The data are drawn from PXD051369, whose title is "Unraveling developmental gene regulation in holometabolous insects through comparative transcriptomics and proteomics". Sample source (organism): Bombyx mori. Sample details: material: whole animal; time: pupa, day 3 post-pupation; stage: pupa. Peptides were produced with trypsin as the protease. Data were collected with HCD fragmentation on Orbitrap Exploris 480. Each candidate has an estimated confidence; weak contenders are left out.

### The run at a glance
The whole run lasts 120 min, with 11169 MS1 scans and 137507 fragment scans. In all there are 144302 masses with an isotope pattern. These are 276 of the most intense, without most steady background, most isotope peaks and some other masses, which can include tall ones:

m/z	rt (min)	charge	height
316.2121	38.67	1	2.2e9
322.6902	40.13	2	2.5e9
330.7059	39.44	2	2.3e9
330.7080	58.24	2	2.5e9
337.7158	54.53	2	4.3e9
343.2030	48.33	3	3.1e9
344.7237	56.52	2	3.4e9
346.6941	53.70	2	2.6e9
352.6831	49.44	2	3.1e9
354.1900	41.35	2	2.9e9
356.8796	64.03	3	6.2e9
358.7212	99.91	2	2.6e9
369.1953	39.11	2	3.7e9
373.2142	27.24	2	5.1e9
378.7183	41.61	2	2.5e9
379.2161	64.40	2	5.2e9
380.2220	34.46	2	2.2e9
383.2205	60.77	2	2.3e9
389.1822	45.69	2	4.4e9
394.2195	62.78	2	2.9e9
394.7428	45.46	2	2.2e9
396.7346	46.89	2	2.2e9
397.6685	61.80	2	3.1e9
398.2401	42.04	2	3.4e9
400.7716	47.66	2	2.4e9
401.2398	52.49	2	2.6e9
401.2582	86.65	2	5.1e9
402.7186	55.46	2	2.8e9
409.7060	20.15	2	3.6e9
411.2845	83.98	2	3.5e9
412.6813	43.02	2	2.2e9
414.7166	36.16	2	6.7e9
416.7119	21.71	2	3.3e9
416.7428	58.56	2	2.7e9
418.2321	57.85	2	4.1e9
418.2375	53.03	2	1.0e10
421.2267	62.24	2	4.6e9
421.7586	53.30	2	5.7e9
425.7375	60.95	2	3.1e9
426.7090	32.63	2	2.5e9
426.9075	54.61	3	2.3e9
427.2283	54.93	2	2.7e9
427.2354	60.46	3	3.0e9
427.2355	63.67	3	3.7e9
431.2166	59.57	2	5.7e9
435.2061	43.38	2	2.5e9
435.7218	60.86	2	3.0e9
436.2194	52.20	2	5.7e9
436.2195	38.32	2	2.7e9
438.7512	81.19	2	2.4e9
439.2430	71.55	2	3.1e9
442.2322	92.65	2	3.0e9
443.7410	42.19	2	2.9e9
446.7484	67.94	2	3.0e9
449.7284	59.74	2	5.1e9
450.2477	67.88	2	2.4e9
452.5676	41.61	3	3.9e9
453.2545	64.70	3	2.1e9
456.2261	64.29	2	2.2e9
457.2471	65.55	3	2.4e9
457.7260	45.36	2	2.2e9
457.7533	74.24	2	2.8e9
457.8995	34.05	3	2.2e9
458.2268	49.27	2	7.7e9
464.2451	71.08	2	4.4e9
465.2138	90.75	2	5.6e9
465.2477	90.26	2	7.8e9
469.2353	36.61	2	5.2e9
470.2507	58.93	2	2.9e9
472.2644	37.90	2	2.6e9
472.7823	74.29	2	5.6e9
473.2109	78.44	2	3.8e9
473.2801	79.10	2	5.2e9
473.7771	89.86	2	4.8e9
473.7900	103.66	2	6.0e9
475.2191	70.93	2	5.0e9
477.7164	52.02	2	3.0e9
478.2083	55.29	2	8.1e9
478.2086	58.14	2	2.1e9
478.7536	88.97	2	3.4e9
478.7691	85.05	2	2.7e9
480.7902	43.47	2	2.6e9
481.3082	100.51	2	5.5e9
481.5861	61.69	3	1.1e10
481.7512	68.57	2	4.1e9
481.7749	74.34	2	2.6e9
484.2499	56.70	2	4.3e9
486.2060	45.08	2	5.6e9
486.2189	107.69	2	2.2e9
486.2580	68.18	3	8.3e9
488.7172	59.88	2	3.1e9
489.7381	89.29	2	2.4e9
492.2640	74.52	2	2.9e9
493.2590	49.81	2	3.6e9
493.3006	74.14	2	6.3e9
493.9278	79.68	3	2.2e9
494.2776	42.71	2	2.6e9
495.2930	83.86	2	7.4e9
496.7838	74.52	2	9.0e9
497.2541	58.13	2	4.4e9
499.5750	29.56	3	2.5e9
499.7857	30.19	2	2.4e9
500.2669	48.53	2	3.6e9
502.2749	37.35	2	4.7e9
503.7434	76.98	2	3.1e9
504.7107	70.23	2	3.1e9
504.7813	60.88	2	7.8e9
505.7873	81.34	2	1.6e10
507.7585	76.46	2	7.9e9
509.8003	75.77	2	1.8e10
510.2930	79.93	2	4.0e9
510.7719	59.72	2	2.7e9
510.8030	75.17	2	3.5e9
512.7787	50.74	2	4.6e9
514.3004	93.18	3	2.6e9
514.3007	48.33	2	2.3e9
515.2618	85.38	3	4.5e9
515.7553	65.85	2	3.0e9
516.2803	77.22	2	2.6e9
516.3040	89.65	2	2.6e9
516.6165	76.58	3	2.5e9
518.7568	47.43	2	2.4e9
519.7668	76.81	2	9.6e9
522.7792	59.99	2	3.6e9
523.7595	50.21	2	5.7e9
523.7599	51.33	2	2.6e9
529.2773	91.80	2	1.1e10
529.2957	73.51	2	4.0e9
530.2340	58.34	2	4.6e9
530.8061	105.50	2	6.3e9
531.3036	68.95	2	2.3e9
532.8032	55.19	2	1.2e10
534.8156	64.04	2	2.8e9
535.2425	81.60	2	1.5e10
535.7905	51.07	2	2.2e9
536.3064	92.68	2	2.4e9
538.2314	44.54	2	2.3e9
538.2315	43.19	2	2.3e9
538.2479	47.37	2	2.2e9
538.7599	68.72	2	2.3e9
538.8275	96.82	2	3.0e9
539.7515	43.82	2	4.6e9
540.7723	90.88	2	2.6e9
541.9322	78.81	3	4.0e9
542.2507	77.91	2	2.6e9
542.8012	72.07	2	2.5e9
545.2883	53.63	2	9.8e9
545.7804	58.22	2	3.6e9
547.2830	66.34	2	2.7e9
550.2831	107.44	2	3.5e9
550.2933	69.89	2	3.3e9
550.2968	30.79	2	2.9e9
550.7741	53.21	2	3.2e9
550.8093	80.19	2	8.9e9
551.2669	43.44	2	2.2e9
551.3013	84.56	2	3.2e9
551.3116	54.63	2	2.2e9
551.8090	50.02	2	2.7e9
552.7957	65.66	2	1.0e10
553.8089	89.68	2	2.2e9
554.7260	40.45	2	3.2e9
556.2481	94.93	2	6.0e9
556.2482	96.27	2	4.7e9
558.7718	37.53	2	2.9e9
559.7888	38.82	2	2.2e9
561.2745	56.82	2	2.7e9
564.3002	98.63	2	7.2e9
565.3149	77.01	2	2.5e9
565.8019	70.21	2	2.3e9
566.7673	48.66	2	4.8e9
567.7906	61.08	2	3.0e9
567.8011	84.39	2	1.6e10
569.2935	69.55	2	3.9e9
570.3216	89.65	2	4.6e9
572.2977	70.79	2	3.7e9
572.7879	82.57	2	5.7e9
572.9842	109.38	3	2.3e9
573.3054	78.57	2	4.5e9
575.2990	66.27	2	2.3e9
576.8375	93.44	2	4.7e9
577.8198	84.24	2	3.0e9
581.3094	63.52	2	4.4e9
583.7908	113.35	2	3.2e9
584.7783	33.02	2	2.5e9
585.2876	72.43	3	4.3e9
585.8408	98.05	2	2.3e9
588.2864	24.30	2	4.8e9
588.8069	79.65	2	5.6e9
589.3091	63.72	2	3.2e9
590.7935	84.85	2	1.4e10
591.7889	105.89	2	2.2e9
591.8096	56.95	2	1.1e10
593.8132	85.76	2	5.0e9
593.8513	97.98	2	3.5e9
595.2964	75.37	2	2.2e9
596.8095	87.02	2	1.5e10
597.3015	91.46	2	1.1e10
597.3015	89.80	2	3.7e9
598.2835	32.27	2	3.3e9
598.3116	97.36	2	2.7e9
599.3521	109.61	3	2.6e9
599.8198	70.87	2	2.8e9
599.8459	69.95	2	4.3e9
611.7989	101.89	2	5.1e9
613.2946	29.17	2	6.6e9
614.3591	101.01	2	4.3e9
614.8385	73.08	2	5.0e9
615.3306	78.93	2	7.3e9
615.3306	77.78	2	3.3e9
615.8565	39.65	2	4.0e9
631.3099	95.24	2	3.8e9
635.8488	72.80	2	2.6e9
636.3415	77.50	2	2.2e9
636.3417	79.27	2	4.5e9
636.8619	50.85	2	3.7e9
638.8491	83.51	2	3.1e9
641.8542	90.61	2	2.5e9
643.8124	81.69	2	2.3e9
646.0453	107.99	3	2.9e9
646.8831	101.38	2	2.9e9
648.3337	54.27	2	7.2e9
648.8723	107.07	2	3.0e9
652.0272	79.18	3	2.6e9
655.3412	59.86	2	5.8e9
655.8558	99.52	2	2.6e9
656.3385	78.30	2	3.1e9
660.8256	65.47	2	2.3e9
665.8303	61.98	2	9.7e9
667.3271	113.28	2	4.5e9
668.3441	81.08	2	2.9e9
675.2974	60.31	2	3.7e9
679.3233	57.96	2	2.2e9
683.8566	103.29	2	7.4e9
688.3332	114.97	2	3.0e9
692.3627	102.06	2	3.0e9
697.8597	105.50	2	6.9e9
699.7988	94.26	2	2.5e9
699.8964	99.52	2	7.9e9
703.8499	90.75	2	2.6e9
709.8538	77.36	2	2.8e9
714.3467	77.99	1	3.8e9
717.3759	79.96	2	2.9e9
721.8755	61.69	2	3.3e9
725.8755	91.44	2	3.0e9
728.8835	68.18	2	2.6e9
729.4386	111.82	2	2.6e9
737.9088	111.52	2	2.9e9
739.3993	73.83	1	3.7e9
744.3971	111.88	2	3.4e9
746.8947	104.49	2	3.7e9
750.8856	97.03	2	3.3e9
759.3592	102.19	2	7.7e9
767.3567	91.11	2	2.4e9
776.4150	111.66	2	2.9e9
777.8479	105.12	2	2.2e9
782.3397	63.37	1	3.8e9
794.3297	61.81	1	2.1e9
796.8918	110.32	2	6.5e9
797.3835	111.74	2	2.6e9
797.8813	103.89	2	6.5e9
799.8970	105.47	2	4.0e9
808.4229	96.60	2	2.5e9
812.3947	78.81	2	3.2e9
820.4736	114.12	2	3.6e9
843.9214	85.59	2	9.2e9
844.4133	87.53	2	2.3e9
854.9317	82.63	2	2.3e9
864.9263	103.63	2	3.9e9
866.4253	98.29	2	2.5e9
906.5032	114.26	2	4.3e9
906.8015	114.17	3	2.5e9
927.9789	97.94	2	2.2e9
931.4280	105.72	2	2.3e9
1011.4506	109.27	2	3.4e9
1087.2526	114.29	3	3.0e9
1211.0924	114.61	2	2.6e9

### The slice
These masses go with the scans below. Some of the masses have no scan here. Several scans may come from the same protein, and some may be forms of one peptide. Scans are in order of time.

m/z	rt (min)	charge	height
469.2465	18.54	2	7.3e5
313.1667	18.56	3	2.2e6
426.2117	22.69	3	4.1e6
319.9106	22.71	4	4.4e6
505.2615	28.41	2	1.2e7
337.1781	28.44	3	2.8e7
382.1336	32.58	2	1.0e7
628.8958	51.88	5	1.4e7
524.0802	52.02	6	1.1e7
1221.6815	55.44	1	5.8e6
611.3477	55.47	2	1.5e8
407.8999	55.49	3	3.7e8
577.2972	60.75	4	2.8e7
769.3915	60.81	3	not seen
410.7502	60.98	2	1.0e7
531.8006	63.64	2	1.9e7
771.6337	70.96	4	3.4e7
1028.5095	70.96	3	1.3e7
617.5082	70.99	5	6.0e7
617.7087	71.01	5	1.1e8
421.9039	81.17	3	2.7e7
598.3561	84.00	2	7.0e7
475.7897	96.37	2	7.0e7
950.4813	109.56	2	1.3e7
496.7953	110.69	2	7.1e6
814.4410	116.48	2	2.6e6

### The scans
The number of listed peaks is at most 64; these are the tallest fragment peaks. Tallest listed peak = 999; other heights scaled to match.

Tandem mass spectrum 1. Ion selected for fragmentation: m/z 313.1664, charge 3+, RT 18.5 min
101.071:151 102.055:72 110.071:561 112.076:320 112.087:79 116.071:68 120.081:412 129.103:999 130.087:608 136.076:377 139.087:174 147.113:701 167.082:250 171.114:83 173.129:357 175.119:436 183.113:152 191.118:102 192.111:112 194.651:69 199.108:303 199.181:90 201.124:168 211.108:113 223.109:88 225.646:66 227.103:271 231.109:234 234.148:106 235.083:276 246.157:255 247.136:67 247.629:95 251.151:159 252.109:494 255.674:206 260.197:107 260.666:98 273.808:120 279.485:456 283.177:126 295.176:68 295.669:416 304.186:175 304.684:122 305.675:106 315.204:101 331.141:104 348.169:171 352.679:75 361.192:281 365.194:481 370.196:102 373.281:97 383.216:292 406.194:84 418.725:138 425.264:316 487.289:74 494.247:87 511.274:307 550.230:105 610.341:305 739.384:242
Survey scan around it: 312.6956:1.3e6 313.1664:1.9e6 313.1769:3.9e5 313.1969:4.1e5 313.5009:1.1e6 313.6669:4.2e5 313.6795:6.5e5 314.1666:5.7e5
Top hit: TPEVQHAR - 99%
Protein: Putative cuticle protein (BmorCPH30, C0H6I7)
Matched peaks:
ion	m/z
Imm-Q	101.071
Imm-E	102.055
Imm-H	110.071
Imm-R-NH3	112.087
a2	171.114
y1	175.119
y3++	192.111
b2	199.108
y2	246.157
y4-NH3++	247.629
y7+++	279.485
y5++	305.675
y6-H2O++	361.192
internal VQH	365.194
y6++	370.196
y3	383.216
y7++	418.725
y4-NH3	494.247
y4	511.274
y5	610.341
y6	739.384

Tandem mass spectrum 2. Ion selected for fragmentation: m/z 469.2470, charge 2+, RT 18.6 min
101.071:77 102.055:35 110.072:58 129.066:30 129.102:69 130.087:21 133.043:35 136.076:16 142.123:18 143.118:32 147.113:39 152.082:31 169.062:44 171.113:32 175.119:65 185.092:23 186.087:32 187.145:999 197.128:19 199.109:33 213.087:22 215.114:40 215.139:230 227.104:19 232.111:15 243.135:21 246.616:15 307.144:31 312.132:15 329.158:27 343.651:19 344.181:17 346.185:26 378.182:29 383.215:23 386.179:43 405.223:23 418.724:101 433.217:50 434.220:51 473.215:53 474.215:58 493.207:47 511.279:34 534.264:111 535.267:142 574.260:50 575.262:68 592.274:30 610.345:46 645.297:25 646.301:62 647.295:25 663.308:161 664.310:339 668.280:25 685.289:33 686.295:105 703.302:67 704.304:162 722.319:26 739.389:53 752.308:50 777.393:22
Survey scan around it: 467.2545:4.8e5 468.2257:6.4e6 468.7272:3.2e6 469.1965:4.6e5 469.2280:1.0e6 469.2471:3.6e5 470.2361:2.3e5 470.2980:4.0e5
Same neutral mass as scan 1, in a different charge state and at about the same time. The peaks in common include scan 1's b2, y1, y3, y4, y5, y6 and y7++.
Top hit: TPEVQHAR - 90%
Protein: Putative cuticle protein (BmorCPH30, C0H6I7)
Matched peaks:
ion	m/z
Imm-Q	101.071
Imm-E	102.055
Imm-H	110.072
a2	171.113
y1	175.119
b2	199.109
y3	383.215
y7++	418.724
y4	511.279
y5	610.345
y6	739.389

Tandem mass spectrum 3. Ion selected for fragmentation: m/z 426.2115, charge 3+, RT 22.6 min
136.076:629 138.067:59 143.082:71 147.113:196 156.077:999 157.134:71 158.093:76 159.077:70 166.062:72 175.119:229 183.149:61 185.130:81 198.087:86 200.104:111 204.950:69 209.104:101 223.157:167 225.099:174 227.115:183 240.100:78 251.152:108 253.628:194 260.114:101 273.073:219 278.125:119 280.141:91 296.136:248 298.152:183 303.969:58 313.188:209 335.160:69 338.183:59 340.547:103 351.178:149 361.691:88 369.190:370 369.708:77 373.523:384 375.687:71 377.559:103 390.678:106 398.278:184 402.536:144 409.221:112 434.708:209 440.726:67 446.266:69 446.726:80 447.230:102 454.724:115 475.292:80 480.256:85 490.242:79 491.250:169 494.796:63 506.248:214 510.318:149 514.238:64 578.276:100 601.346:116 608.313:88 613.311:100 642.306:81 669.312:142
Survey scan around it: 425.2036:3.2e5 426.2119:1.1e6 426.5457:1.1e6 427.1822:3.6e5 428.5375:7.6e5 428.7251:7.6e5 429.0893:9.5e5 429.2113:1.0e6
Top hit: ASHLAQYHAAAH - 99%
Protein: Putative cuticle protein (BmorCPH30, C0H6I7)
Matched peaks:
ion	m/z
Imm-Y	136.076
y1-H2O	138.067
internal AA	143.082
y1	156.077
internal LA-CO	157.134
b2	159.077
internal LA	185.130
internal AQ	200.104
y2-H2O	209.104
internal HL-CO	223.157
internal SH	225.099
y2	227.115
internal HL	251.152
y5++	253.628
b3-H2O	278.125
y3-H2O	280.141
b3	296.136
y3	298.152
internal LAQ	313.188
y6++	335.160
internal SHL	338.183
y4-H2O	351.178
y4	369.190
y10+++	373.523
y7-NH3++	390.678
y11+++	402.536
b4	409.221
y8++	434.708
b8++	454.724
b5	480.256
b9++	490.242
y9++	491.250
y5	506.248
b6	608.313
y6	669.312

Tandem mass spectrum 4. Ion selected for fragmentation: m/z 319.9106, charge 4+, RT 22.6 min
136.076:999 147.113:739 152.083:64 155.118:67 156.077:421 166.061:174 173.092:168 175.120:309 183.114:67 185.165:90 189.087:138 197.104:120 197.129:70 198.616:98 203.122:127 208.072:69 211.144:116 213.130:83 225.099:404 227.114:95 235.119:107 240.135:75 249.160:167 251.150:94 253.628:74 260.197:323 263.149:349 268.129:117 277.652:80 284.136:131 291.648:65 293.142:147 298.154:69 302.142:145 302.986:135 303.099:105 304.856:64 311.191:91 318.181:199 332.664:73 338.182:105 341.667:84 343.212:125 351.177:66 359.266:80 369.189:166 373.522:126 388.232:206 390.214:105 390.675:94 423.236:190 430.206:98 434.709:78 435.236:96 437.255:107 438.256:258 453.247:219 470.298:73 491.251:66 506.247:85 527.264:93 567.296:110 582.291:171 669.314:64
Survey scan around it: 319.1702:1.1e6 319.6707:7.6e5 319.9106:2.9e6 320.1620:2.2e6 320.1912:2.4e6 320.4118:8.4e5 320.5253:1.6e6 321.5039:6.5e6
Same neutral mass as scan 3, at another charge and at about the same time. The peaks in common include scan 3's y3, y4, y5, y5++, y6, y8++, y9++ and y10+++.
Top hit: ASHLAQYHAAAH - 99%
Protein: Putative cuticle protein (BmorCPH30, C0H6I7)
Matched peaks:
ion	m/z
Imm-Y	136.076
y1	156.077
y2	227.114
y5++	253.628
y3	298.154
internal SHL	338.182
y4-H2O	351.177
y4	369.189
y10+++	373.522
y7-NH3++	390.675
y8++	434.709
y9++	491.251
y5	506.247
y6	669.314

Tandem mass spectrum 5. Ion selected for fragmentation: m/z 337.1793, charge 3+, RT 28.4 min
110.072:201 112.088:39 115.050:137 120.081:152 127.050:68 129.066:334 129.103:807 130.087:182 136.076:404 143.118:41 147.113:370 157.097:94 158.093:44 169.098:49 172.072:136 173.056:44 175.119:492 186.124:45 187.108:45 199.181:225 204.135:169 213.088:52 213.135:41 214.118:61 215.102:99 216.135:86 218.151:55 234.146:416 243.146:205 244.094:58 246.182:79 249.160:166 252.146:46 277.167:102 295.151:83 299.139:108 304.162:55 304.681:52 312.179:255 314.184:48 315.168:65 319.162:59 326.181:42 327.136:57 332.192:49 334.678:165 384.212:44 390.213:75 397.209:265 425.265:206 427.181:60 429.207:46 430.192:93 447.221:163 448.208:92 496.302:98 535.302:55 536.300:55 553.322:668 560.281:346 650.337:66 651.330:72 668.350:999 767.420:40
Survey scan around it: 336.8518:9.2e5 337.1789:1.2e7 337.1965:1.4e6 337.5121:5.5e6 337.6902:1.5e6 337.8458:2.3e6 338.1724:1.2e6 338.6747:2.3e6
Top hit: AGGGVDGAIHR - 99%
Protein: LRP16 protein (732954, Q1HPZ5)
Matched peaks:
ion	m/z
Imm-H	110.072
Imm-R-NH3	112.088
b2	129.066
a3	158.093
internal GGG	172.072
y1	175.119
y3++	213.135
internal GGV	214.118
internal DGA	244.094
y5++	277.167
y2-NH3	295.151
y2	312.179
y6++	334.678
y7++	384.212
y3	425.265
y4	496.302
y5-NH3	536.300
y5	553.322
y6-H2O	650.337
y6	668.350
y7	767.420

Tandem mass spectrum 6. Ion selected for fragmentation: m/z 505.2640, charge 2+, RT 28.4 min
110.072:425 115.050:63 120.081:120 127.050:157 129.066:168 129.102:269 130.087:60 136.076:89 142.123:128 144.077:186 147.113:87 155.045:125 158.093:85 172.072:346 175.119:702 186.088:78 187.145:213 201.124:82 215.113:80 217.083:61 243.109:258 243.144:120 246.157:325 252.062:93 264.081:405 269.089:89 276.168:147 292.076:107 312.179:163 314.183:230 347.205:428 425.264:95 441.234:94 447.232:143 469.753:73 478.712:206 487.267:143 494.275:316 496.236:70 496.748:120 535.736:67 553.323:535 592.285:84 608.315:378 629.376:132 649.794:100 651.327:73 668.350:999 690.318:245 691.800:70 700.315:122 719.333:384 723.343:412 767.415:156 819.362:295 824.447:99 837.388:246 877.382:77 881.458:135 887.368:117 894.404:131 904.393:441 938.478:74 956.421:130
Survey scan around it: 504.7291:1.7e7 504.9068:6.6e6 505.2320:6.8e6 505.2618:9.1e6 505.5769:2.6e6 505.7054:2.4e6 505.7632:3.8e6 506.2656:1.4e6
Same neutral mass as scan 5, at another charge and at about the same time. Recurring here: scan 5's b2, y1, y2, y3, y5, y6 and y7.
Top hit: AGGGVDGAIHR - 99%
Protein: LRP16 protein (732954, Q1HPZ5)
Matched peaks:
ion	m/z
Imm-H	110.072
b2	129.066
a3	158.093
y1	175.119
b3	186.088
a4	215.113
b4	243.109
y2	312.179
y3	425.264
y9++	441.234
precursor-NH3++	496.748
y5	553.323
y6-NH3	651.327
y6	668.350
y7	767.415
y8	824.447
y9	881.458
y10	938.478
Probably mixed in: NGNDNFTAR (2+, m/z 504.73): b2 172.072, y2 246.157, y3 347.205, y4 494.275, y5 608.315, y6 723.343, y7 837.388, y8 894.404

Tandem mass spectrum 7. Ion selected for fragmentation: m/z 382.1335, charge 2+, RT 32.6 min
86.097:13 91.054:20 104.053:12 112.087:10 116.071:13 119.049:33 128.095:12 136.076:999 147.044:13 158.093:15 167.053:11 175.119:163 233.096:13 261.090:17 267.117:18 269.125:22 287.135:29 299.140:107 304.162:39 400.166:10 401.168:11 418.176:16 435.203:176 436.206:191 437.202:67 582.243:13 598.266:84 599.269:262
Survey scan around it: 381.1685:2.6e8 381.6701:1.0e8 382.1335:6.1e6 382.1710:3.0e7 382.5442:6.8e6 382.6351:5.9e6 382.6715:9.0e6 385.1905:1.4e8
Top hit: no reliable match

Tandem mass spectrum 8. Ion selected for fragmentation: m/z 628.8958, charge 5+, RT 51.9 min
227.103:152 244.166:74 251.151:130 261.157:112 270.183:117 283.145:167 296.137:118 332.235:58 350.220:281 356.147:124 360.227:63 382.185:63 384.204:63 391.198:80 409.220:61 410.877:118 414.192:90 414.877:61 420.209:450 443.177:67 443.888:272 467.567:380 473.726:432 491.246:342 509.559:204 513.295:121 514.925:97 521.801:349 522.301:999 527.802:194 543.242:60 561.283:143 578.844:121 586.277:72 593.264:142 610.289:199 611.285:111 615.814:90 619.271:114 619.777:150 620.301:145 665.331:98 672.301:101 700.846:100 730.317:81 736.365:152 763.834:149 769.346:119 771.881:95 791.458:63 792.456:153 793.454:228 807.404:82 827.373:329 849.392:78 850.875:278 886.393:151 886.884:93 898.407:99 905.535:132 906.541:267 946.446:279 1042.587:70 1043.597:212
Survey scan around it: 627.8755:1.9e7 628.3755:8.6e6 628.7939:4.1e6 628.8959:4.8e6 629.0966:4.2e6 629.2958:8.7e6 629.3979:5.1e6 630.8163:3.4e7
Top hit: ASHLAQYHAAAHAAAAAPEESWAPHGHGWH with an M+1 precursor - 90%
Protein: Putative cuticle protein (BmorCPH30, C0H6I7)
Matched peaks:
ion	m/z
b3	296.137
internal PEE	356.147
b4	409.220
y7++	414.192
b12+++	420.209
internal PEES	443.177
b13+++	443.888
b14+++	467.567
b15+++	491.246
y13+++	509.559
b16+++	514.925
b11++	561.283
y5	593.264
b13++	665.331
internal PHGHGW	672.301
b14++	700.846
y6	730.317
b15++	736.365
y13++	763.834
b16++	771.881
b17++	807.404
y7	827.373
y8	898.407

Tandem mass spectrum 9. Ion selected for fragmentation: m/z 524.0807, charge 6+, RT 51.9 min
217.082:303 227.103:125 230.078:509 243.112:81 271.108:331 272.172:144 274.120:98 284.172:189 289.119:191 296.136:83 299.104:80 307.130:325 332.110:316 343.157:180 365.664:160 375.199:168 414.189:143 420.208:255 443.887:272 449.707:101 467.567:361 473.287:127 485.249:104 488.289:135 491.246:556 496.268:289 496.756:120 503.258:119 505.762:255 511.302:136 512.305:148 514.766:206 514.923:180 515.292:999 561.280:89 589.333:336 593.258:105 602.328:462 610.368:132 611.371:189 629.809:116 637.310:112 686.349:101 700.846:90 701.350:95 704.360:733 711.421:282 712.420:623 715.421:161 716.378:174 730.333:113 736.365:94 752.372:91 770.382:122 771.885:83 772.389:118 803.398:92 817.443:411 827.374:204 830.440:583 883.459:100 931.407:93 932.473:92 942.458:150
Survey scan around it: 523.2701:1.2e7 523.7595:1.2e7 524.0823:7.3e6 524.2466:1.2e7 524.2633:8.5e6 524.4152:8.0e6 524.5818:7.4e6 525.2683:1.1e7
Top hit: ASHLAQYHAAAHAAAAAPEESWAPHGHGWH - 90%
Protein: Putative cuticle protein (BmorCPH30, C0H6I7)
Matched peaks:
ion	m/z
b3	296.136
y6++	365.664
y7++	414.189
b12+++	420.208
b13+++	443.887
y8++	449.707
b14+++	467.567
b15+++	491.246
b16+++	514.923
b11++	561.280
y5	593.258
b12++	629.809
b14++	700.846
b14++ M+1	701.350
b15++	736.365
b16++	771.885
b16++ M+1	772.389
y7	827.374
Probably mixed in: NDLDTLAER (2+, m/z 523.76): b2 230.078, y3 375.199, y5 589.333, y6 704.360, y7 817.443, y8 932.473

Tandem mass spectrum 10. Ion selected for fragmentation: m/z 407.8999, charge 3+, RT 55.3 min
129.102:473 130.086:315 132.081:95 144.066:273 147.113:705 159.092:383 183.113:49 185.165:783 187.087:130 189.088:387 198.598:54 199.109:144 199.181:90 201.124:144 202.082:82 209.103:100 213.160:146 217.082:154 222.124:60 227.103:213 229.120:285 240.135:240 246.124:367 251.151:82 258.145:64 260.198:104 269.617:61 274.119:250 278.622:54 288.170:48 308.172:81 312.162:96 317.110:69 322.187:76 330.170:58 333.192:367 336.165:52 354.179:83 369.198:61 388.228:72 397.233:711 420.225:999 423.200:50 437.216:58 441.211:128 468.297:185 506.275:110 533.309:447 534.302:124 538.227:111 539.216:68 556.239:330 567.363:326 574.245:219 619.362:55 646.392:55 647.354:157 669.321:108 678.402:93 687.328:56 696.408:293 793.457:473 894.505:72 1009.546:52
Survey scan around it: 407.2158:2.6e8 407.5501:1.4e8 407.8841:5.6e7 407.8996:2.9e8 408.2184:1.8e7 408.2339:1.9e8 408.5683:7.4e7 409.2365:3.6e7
Top hit: VIDTPEVAHLK - 99%
Protein: Putative cuticle protein (BmorCPH30, C0H6I7)
Matched peaks:
ion	m/z
y1-H2O	129.102
y1-NH3	130.086
y1	147.113
a2	185.165
b2	213.160
y2	260.198
internal VAH	308.172
internal AHL	322.187
y7-H2O++	388.228
y7++	397.233
internal EVAH	437.216
y4	468.297
y5	567.363
internal PEVAHL	647.354
y6-H2O	678.402
y6	696.408
y7	793.457
y8	894.505
y9	1009.546

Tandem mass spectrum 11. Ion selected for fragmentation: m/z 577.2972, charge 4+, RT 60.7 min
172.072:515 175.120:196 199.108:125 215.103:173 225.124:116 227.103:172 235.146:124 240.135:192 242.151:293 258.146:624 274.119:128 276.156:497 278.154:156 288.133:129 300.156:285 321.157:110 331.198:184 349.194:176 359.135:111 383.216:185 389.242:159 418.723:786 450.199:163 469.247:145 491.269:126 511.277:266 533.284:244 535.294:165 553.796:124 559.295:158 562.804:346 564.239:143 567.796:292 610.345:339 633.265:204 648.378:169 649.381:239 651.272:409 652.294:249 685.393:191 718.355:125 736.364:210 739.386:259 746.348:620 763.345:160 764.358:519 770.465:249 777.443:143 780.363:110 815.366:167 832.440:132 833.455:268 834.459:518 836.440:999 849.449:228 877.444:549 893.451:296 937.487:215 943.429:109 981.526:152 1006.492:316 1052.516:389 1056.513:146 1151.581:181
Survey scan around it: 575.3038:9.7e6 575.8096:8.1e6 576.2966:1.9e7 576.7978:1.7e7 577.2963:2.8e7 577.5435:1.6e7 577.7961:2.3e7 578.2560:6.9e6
Compared with scan 2, the neutral mass is about 1368.68 Da heavier. Shared peaks include that scan's y1, y3, y4, y5, y6 and y7++.
Top hit: IQLTHDGQYVVDTPEVQHAR - 99%
Protein: Putative cuticle protein (BmorCPH30, C0H6I7)
Matched peaks:
ion	m/z
y1	175.120
b2-NH3	225.124
b2	242.151
y3	383.216
y7++	418.723
y8++	469.247
y4	511.277
y5	610.345
y6	739.386
y7	836.440
b8	893.451
y8	937.487
y9	1052.516
b9	1056.513
y10	1151.581

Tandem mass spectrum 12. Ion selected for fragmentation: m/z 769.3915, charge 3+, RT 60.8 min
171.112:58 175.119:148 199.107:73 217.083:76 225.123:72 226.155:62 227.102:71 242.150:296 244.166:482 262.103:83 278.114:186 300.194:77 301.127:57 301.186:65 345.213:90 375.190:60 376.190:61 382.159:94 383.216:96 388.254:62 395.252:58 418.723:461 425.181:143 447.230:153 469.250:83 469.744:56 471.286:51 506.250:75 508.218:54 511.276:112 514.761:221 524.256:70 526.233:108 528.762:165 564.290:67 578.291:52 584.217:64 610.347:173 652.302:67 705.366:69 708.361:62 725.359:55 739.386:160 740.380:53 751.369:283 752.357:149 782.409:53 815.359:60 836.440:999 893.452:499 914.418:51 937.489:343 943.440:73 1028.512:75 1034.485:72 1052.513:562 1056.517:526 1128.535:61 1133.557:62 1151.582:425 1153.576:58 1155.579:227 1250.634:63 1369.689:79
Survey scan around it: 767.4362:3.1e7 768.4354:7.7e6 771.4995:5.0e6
Same neutral mass as scan 11, at another charge and at about the same time. Recurring here: that scan's y5, y6, y7, y7++, y8, y8++, y9 and y10.
Top hit: IQLTHDGQYVVDTPEVQHAR - 99%
Protein: Putative cuticle protein (BmorCPH30, C0H6I7)
Matched peaks:
ion	m/z
internal TP-CO	171.112
y1	175.119
internal TP	199.107
internal DT	217.083
b2-NH3	225.123
internal PE	227.102
b2	242.150
y3	383.216
y7++	418.723
b8++	447.230
y8++	469.250
y4	511.276
b9++	528.762
b10++	578.291
y5	610.347
b6	708.361
y6	739.386
y7	836.440
b8	893.452
y8	937.489
a9	1028.512
y9	1052.513
b9	1056.517
y10	1151.582
precursor++	1153.576
b10	1155.579
b12	1369.689

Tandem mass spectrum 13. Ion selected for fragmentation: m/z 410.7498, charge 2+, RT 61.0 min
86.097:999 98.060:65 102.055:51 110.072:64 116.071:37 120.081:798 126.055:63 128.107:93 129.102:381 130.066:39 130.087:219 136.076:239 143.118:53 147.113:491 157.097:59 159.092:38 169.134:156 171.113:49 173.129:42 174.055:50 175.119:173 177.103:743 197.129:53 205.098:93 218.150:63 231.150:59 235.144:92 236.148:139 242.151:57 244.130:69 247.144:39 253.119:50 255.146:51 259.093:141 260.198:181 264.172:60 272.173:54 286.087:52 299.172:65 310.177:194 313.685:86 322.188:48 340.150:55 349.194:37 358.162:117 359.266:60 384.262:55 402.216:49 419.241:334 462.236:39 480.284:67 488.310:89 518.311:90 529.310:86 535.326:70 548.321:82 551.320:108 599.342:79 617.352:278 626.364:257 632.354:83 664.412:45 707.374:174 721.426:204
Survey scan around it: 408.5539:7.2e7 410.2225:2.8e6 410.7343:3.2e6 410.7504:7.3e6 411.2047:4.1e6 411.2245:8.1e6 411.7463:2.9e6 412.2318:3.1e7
Top hit: VGLAGIYK - 95%
Protein: Ubiquinone biosynthesis protein (A0A8R2C8N0)
Matched peaks:
ion	m/z
Imm-L/I	86.097
a2	129.102
y1-NH3	130.087
Imm-Y	136.076
y1	147.113
b2	157.097
internal GLA	242.151
internal GLAG	299.172
y2	310.177
y4	480.284
y5	551.320
y7	721.426

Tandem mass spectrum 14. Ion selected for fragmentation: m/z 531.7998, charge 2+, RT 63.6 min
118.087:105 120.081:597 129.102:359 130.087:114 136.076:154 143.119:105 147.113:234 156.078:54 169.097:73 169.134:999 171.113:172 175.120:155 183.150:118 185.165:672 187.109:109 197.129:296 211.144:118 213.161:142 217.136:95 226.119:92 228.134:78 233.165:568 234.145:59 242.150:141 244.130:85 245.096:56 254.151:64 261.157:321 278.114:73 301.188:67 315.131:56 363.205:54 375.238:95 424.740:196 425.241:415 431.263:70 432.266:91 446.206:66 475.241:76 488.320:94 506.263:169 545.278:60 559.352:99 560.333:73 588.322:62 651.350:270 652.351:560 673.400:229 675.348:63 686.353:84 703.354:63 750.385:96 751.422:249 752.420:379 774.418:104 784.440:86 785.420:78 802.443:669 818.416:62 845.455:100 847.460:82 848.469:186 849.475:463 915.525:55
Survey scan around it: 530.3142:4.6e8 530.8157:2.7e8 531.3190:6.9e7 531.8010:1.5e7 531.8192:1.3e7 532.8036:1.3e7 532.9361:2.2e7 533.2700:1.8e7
Top hit: FIENAIVTR - 99%
Protein: Ubiquinone biosynthesis protein (A0A8R2C8N0)
Matched peaks:
ion	m/z
Imm-F	120.081
y1	175.120
a2	233.165
b2	261.157
internal ENA	315.131
y3	375.238
y4	488.320
y5	559.352
y6	673.400
y7-H2O	784.440
y7-NH3	785.420
y7	802.443
y8	915.525

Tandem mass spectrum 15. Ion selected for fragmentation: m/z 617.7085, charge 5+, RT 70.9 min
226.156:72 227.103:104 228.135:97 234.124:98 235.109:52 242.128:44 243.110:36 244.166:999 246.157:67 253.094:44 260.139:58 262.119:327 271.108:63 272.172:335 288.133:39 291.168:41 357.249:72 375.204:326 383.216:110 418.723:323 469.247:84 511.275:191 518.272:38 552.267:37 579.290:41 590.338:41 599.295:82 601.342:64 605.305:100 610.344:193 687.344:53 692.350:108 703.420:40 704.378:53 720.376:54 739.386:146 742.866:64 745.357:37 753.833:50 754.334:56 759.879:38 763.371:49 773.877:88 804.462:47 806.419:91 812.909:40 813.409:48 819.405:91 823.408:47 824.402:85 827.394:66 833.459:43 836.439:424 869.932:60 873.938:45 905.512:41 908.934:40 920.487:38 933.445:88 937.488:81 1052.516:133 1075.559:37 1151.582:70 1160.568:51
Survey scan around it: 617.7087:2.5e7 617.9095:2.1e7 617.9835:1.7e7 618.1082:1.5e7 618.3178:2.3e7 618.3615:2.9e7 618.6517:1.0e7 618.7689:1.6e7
Top hit: WTGPQAHIQLTHDGQYVVDTPEVQHAR with an M+1 precursor - 85%
Protein: Putative cuticle protein (BmorCPH30, C0H6I7)
Matched peaks:
ion	m/z
y2	246.157
a2	260.139
b2	288.133
y3	383.216
y7++	418.723
y8++	469.247
y4	511.275
y5	610.344
y6	739.386
b14-NH3++	763.371
b15-NH3++	827.394
y7	836.439
b16-NH3++	908.934
y8	937.488
y9	1052.516
y10	1151.582

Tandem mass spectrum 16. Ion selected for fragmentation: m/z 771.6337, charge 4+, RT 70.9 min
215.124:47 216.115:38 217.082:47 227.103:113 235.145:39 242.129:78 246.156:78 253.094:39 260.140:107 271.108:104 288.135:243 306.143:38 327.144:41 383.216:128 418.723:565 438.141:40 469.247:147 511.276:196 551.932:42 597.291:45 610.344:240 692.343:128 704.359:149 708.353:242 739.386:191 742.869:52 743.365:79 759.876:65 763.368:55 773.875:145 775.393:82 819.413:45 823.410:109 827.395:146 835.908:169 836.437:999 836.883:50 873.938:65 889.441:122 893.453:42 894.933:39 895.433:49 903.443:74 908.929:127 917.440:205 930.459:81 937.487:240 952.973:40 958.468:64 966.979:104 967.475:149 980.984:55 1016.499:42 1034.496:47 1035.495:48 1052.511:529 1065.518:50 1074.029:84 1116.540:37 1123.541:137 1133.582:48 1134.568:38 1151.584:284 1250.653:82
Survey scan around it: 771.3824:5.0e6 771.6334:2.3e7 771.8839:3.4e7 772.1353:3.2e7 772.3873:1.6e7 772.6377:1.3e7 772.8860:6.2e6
Against scan 11, this peptide measures about 777.35 Da heavier. The peaks in common include that scan's y5, y6, y7, y7++, y8, y8++, y9 and y10.
Top hit: WTGPQAHIQLTHDGQYVVDTPEVQHAR - 99%
Protein: Putative cuticle protein (BmorCPH30, C0H6I7)
Matched peaks:
ion	m/z
internal DT	217.082
internal PE	227.103
y2	246.156
internal HD	253.094
a2	260.140
b2	288.135
b3-H2O	327.144
y3	383.216
y7++	418.723
y8++	469.247
y4	511.276
y5	610.344
y6	739.386
b13++	743.365
b14-NH3++	763.368
y7-NH3	819.413
b15-NH3++	827.395
b15++	835.908
y7	836.437
b16-NH3++	908.929
b16++	917.440
y8	937.487
b17-NH3++	958.468
b17++	966.979
b17++ M+1	967.475
b18++	1016.499
y9-H2O	1034.496
y9-NH3	1035.495
y9	1052.511
b19-NH3++	1065.518
b19++	1074.029
y10-H2O	1133.582
y10	1151.584
y11	1250.653

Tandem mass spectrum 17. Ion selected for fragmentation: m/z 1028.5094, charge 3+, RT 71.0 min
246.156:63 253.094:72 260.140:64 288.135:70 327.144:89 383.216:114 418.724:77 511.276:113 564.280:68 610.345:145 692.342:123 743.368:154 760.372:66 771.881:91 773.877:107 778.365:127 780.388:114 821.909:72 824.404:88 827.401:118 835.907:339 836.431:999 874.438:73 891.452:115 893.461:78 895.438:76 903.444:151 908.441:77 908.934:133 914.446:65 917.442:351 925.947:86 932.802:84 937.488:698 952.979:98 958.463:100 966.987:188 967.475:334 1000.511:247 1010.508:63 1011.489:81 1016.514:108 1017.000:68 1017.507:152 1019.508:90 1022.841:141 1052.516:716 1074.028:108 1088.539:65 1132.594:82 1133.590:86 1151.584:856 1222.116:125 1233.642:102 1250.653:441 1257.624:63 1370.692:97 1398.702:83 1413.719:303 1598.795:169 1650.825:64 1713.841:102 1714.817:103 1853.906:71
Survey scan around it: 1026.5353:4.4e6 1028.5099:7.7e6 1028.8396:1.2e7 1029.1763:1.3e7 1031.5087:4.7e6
Same neutral mass as scan 16, in a different charge state and at about the same time. Shared peaks include scan 16's y3, y4, y5, y7++, y8, y9, y10 and y11.
Top hit: WTGPQAHIQLTHDGQYVVDTPEVQHAR - 99%
Protein: Putative cuticle protein (BmorCPH30, C0H6I7)
Matched peaks:
ion	m/z
y2	246.156
internal HD	253.094
a2	260.140
b2	288.135
b3-H2O	327.144
y3	383.216
y7++	418.724
y4	511.276
y5	610.345
b13++	743.368
b14++	771.881
b7	778.365
b15-NH3++	827.401
b15++	835.907
b8	891.452
b16-H2O++	908.441
b16-NH3++	908.934
b16++	917.442
y16++	925.947
y25+++	932.802
y8	937.488
b17-NH3++	958.463
b18++	1016.514
b9	1019.508
precursor-NH3+++	1022.841
y9	1052.516
b19++	1074.028
y19-NH3++	1088.539
b10	1132.594
b10 M+1	1133.590
y10	1151.584
y21++	1222.116
b11	1233.642
y11	1250.653
y22++	1257.624
b12	1370.692
y25++	1398.702
y12	1413.719
y14	1598.795
y15	1713.841

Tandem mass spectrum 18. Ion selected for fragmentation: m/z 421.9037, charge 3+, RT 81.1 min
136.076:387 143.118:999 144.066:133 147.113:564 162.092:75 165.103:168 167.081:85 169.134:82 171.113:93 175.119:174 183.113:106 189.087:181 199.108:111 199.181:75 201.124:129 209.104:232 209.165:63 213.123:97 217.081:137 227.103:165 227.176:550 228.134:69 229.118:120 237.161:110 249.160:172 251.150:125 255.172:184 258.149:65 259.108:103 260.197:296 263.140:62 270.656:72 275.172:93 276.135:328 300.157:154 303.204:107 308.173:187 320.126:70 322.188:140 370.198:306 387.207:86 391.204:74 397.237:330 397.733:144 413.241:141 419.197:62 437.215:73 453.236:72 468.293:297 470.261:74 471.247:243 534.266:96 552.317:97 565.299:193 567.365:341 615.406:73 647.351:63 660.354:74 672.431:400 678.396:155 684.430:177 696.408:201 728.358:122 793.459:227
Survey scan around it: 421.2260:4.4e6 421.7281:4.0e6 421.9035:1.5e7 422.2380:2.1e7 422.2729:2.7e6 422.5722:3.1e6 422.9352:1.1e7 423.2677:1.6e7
Relative to scan 10, this peptide measures about 42.01 Da heavier. The peaks in common include scan 10's y1, y2, y4, y5, y6, y7 and y7++. Moved by the same mass: that scan's b2 to 255.172.
Top hit: (ac)-VIDTPEVAHLK - 85%
Protein: Putative cuticle protein (BmorCPH30, C0H6I7)
Matched peaks:
ion	m/z
y1	147.113
a2	227.176
b2-H2O	237.161
b2	255.172
y2	260.197
internal EVA	300.157
internal VAH	308.173
internal AHL	322.188
b3	370.198
y7++	397.237
internal EVAH	437.215
b4-H2O	453.236
y4	468.293
b4	471.247
internal PEVAH	534.266
y5	567.365
internal PEVAHL	647.351
y6-H2O	678.396
y6	696.408
y7	793.459

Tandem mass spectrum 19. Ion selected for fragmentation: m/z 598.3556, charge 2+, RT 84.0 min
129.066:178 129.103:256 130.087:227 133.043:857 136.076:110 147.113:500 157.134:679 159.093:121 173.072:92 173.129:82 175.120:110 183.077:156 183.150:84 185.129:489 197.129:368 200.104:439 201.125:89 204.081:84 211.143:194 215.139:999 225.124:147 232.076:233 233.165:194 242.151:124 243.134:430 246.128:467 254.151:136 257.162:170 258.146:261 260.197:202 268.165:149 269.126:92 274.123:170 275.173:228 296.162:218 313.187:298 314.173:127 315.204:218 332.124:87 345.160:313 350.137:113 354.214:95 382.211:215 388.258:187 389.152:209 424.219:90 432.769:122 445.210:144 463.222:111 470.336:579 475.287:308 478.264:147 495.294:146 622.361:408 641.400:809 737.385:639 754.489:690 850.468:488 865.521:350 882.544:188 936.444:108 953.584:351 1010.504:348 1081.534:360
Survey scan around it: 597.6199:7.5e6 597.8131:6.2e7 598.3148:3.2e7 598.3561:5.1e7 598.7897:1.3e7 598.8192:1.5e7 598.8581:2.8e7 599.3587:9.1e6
Top hit: ELAQLGNPLIK - 99%
Protein: Circadian clock-controlled protein-like (A0A8R2M6Q1)
Matched peaks:
ion	m/z
y1-H2O	129.103
y1-NH3	130.087
y1	147.113
a2	215.139
b2-H2O	225.124
b2	243.134
y2	260.197
internal GNP	269.126
b3-H2O	296.162
internal LAQ	313.187
b3	314.173
internal LGNP	382.211
b4-H2O	424.219
y4	470.336
y6	641.400
y7	754.489
y8-NH3	865.521
y8	882.544
y9	953.584

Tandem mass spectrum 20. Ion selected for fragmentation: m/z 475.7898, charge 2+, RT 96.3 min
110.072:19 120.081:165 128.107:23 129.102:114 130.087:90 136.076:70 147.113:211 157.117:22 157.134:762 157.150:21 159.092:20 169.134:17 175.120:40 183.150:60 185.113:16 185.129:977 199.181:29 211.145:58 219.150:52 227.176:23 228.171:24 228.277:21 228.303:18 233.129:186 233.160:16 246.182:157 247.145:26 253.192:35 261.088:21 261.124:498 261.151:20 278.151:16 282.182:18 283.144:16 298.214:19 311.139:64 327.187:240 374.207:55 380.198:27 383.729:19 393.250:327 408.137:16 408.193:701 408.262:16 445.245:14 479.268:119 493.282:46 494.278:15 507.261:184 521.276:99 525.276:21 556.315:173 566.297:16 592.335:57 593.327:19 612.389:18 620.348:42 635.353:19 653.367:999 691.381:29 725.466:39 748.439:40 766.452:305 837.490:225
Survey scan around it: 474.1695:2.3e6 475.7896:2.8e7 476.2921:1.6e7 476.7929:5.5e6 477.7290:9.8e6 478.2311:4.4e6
Top hit: LALPYFVK - 99%
Protein: Circadian clock-controlled protein-like (A0A8R2M6Q1)
Matched peaks:
ion	m/z
Imm-F	120.081
y1-H2O	129.102
y1-NH3	130.087
Imm-Y	136.076
y1	147.113
a2	157.134
internal LP-CO	183.150
b2	185.129
internal LP	211.145
internal FV-CO	219.150
y2-H2O	228.171
internal PY-CO	233.129
y2	246.182
internal FV	247.145
internal PY	261.124
internal ALP	282.182
internal YF-CO	283.144
b3	298.214
internal YF	311.139
y5++	327.187
internal LPY	374.207
y6++	383.729
y3	393.250
internal PYF	408.193
internal ALPY	445.245
internal PYFV	507.261
internal LPYF	521.276
y4	556.315
y5	653.367
y6	766.452
y7	837.490

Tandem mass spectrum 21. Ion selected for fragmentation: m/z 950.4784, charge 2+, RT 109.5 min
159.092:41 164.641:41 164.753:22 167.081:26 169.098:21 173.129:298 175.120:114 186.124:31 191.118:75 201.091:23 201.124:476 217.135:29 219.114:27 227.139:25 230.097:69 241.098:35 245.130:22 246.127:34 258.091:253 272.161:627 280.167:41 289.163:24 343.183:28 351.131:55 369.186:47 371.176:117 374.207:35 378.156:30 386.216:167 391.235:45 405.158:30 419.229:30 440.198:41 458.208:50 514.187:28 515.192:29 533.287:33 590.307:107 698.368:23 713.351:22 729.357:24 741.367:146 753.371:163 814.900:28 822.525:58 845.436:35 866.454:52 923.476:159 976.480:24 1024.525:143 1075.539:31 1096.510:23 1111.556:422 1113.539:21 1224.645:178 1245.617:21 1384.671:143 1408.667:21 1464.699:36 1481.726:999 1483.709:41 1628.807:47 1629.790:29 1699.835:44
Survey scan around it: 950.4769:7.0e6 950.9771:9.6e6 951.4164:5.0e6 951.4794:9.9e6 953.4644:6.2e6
Top hit: SIAFPC(cam)ISTGIYGFPNR - 99%
Protein: LRP16 protein (732954, Q1HPZ5)
Matched peaks:
ion	m/z
a2	173.129
y1	175.120
internal AF-CO	191.118
b2	201.124
internal FP-CO	217.135
internal AF	219.114
internal PC(cam)-CO	230.097
internal FP	245.130
internal PC(cam)	258.091
b3	272.161
y2	289.163
y3-NH3	369.186
internal PC(cam)I	371.176
y3	386.216
a4	391.235
internal FPC(cam)	405.158
b4	419.229
internal PC(cam)IS	458.208
y4	533.287
y5	590.307
y13++	741.367
y6	753.371
y14++	814.900
y7	866.454
y8	923.476
y9	1024.525
y10	1111.556
y11	1224.645
y12	1384.671
y13-NH3	1464.699
y13	1481.726
y14	1628.807
y15	1699.835

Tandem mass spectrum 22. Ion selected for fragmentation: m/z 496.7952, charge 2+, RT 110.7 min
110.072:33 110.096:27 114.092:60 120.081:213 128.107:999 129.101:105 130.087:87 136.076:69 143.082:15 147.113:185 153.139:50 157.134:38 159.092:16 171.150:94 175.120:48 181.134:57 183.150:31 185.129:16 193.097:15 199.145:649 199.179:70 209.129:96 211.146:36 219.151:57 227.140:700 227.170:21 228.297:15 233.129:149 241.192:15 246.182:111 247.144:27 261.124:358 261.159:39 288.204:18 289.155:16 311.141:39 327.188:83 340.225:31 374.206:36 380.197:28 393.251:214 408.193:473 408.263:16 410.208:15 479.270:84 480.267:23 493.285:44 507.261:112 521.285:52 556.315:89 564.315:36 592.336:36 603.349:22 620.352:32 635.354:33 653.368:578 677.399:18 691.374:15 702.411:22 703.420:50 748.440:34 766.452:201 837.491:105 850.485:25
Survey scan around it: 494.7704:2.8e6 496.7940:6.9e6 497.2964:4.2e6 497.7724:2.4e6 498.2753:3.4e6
Relative to scan 20, the neutral mass is about 42.01 Da heavier. Shared peaks include scan 20's y1, y2, y3, y4, y5, y5++, y6 and y7. Moved by the same mass: scan 20's b2 to 227.140, b3 to 340.225.
Top hit: (ac)-LALPYFVK - 85%
Protein: Circadian clock-controlled protein-like (A0A8R2M6Q1)
Matched peaks:
ion	m/z
Imm-F	120.081
a1	128.107
y1-H2O	129.101
y1-NH3	130.087
Imm-Y	136.076
y1	147.113
internal AL-CO	157.134
internal LP-CO	183.150
internal AL	185.129
a2	199.145
b2-H2O	209.129
internal LP	211.146
internal FV-CO	219.151
b2	227.140
internal PY-CO	233.129
y2	246.182
internal FV	247.144
internal PY	261.124
internal YF	311.141
y5++	327.188
b3	340.225
internal LPY	374.206
y3	393.251
internal PYF	408.193
internal YFV	410.208
internal PYFV	507.261
y4	556.315
y5	653.368
y6	766.452
y7	837.491

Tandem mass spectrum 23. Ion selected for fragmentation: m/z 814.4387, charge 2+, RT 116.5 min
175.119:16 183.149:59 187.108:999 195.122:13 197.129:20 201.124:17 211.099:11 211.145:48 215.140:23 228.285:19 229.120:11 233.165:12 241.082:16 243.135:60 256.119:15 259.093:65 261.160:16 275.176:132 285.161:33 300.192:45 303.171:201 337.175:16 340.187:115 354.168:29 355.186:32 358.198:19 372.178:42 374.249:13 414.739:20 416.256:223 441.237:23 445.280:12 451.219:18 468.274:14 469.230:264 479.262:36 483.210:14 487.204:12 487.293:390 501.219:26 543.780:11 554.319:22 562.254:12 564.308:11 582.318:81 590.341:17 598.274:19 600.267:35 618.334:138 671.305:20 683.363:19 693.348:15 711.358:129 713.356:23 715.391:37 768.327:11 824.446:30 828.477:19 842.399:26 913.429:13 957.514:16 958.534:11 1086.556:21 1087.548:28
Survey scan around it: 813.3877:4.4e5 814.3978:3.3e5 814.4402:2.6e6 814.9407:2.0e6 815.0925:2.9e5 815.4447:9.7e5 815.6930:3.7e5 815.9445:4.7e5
Top hit: (ac)-IFLAMPIEEIELPA - 90%
Protein: Circadian clock-controlled protein-like (A0A8R2M6Q1)
Matched peaks:
ion	m/z
internal PI-CO	183.149
y2	187.108
internal PI	211.145
internal IE-CO	215.140
internal FL-CO	233.165
internal EE-H2O	241.082
internal IE	243.135
internal EE	259.093
internal FL	261.160
a2	275.176
b2-H2O	285.161
y3	300.192
b2	303.171
internal PIE	340.187
internal IEE-H2O	354.168
internal IEE	372.178
b3	416.256
internal PIEE	469.230
b4	487.293
internal EEIE	501.219
internal PIEEI	582.318
a5	590.341
b5	618.334
internal PIEEIE	711.358
b6	715.391
b7	828.477
b8	957.514
b9	1086.556

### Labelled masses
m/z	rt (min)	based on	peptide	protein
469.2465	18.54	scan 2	TPEVQHAR	BmorCPH30
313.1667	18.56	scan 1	TPEVQHAR	BmorCPH30
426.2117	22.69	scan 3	ASHLAQYHAAAH	BmorCPH30
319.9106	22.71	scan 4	ASHLAQYHAAAH	BmorCPH30
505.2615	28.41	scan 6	AGGGVDGAIHR	LRP16 protein (Q1HPZ5)
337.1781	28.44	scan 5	AGGGVDGAIHR	LRP16 protein (Q1HPZ5)
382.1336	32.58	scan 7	unknown	-
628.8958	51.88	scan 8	ASHLAQYHAAAHAAAAAPEESWAPHGHGWH with an M+1 precursor	BmorCPH30
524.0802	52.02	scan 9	ASHLAQYHAAAHAAAAAPEESWAPHGHGWH	BmorCPH30
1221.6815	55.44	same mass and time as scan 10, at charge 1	VIDTPEVAHLK	BmorCPH30
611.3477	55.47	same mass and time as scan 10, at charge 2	VIDTPEVAHLK	BmorCPH30
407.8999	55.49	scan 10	VIDTPEVAHLK	BmorCPH30
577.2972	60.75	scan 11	IQLTHDGQYVVDTPEVQHAR	BmorCPH30
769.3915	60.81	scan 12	IQLTHDGQYVVDTPEVQHAR	BmorCPH30
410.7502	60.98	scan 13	VGLAGIYK	Ubiquinone biosynthesis protein (A0A8R2C8N0)
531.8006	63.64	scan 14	FIENAIVTR	Ubiquinone biosynthesis protein (A0A8R2C8N0)
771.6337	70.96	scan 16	WTGPQAHIQLTHDGQYVVDTPEVQHAR	BmorCPH30
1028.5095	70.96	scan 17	WTGPQAHIQLTHDGQYVVDTPEVQHAR	BmorCPH30
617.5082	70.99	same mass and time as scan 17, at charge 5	WTGPQAHIQLTHDGQYVVDTPEVQHAR	BmorCPH30
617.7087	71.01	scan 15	WTGPQAHIQLTHDGQYVVDTPEVQHAR with an M+1 precursor	BmorCPH30
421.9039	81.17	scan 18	(ac)-VIDTPEVAHLK	BmorCPH30
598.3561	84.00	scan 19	ELAQLGNPLIK	Circadian clock-controlled protein-like (A0A8R2M6Q1)
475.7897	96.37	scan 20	LALPYFVK	Circadian clock-controlled protein-like (A0A8R2M6Q1)
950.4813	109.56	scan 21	SIAFPC(cam)ISTGIYGFPNR	LRP16 protein (Q1HPZ5)
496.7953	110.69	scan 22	(ac)-LALPYFVK	Circadian clock-controlled protein-like (A0A8R2M6Q1)
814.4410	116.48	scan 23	(ac)-IFLAMPIEEIELPA	Circadian clock-controlled protein-like (A0A8R2M6Q1)

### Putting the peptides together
- Scans 1, 2, 3, 4, 8, 9, 10, 11, 12, 15, 16, 17 and 18: 6 peptides of Putative cuticle protein (BmorCPH30, C0H6I7). These scans cover residues 96-106 and 154-210 of its 210 residues.
- Scans 5, 6 and 21: 2 peptides of LRP16 protein (732954, Q1HPZ5). These scans cover residues 136-146 and 212-228 of its 275 residues.
- Scans 13 and 14: 2 peptides of Ubiquinone biosynthesis protein (A0A8R2C8N0). These scans cover residues 333-341 and 397-404 of its 468 residues.
- Scans 19, 20, 22 and 23: 3 peptides of Circadian clock-controlled protein-like (A0A8R2M6Q1). These scans cover residues 41-48, 202-212 and 225-238 of its 238 residues.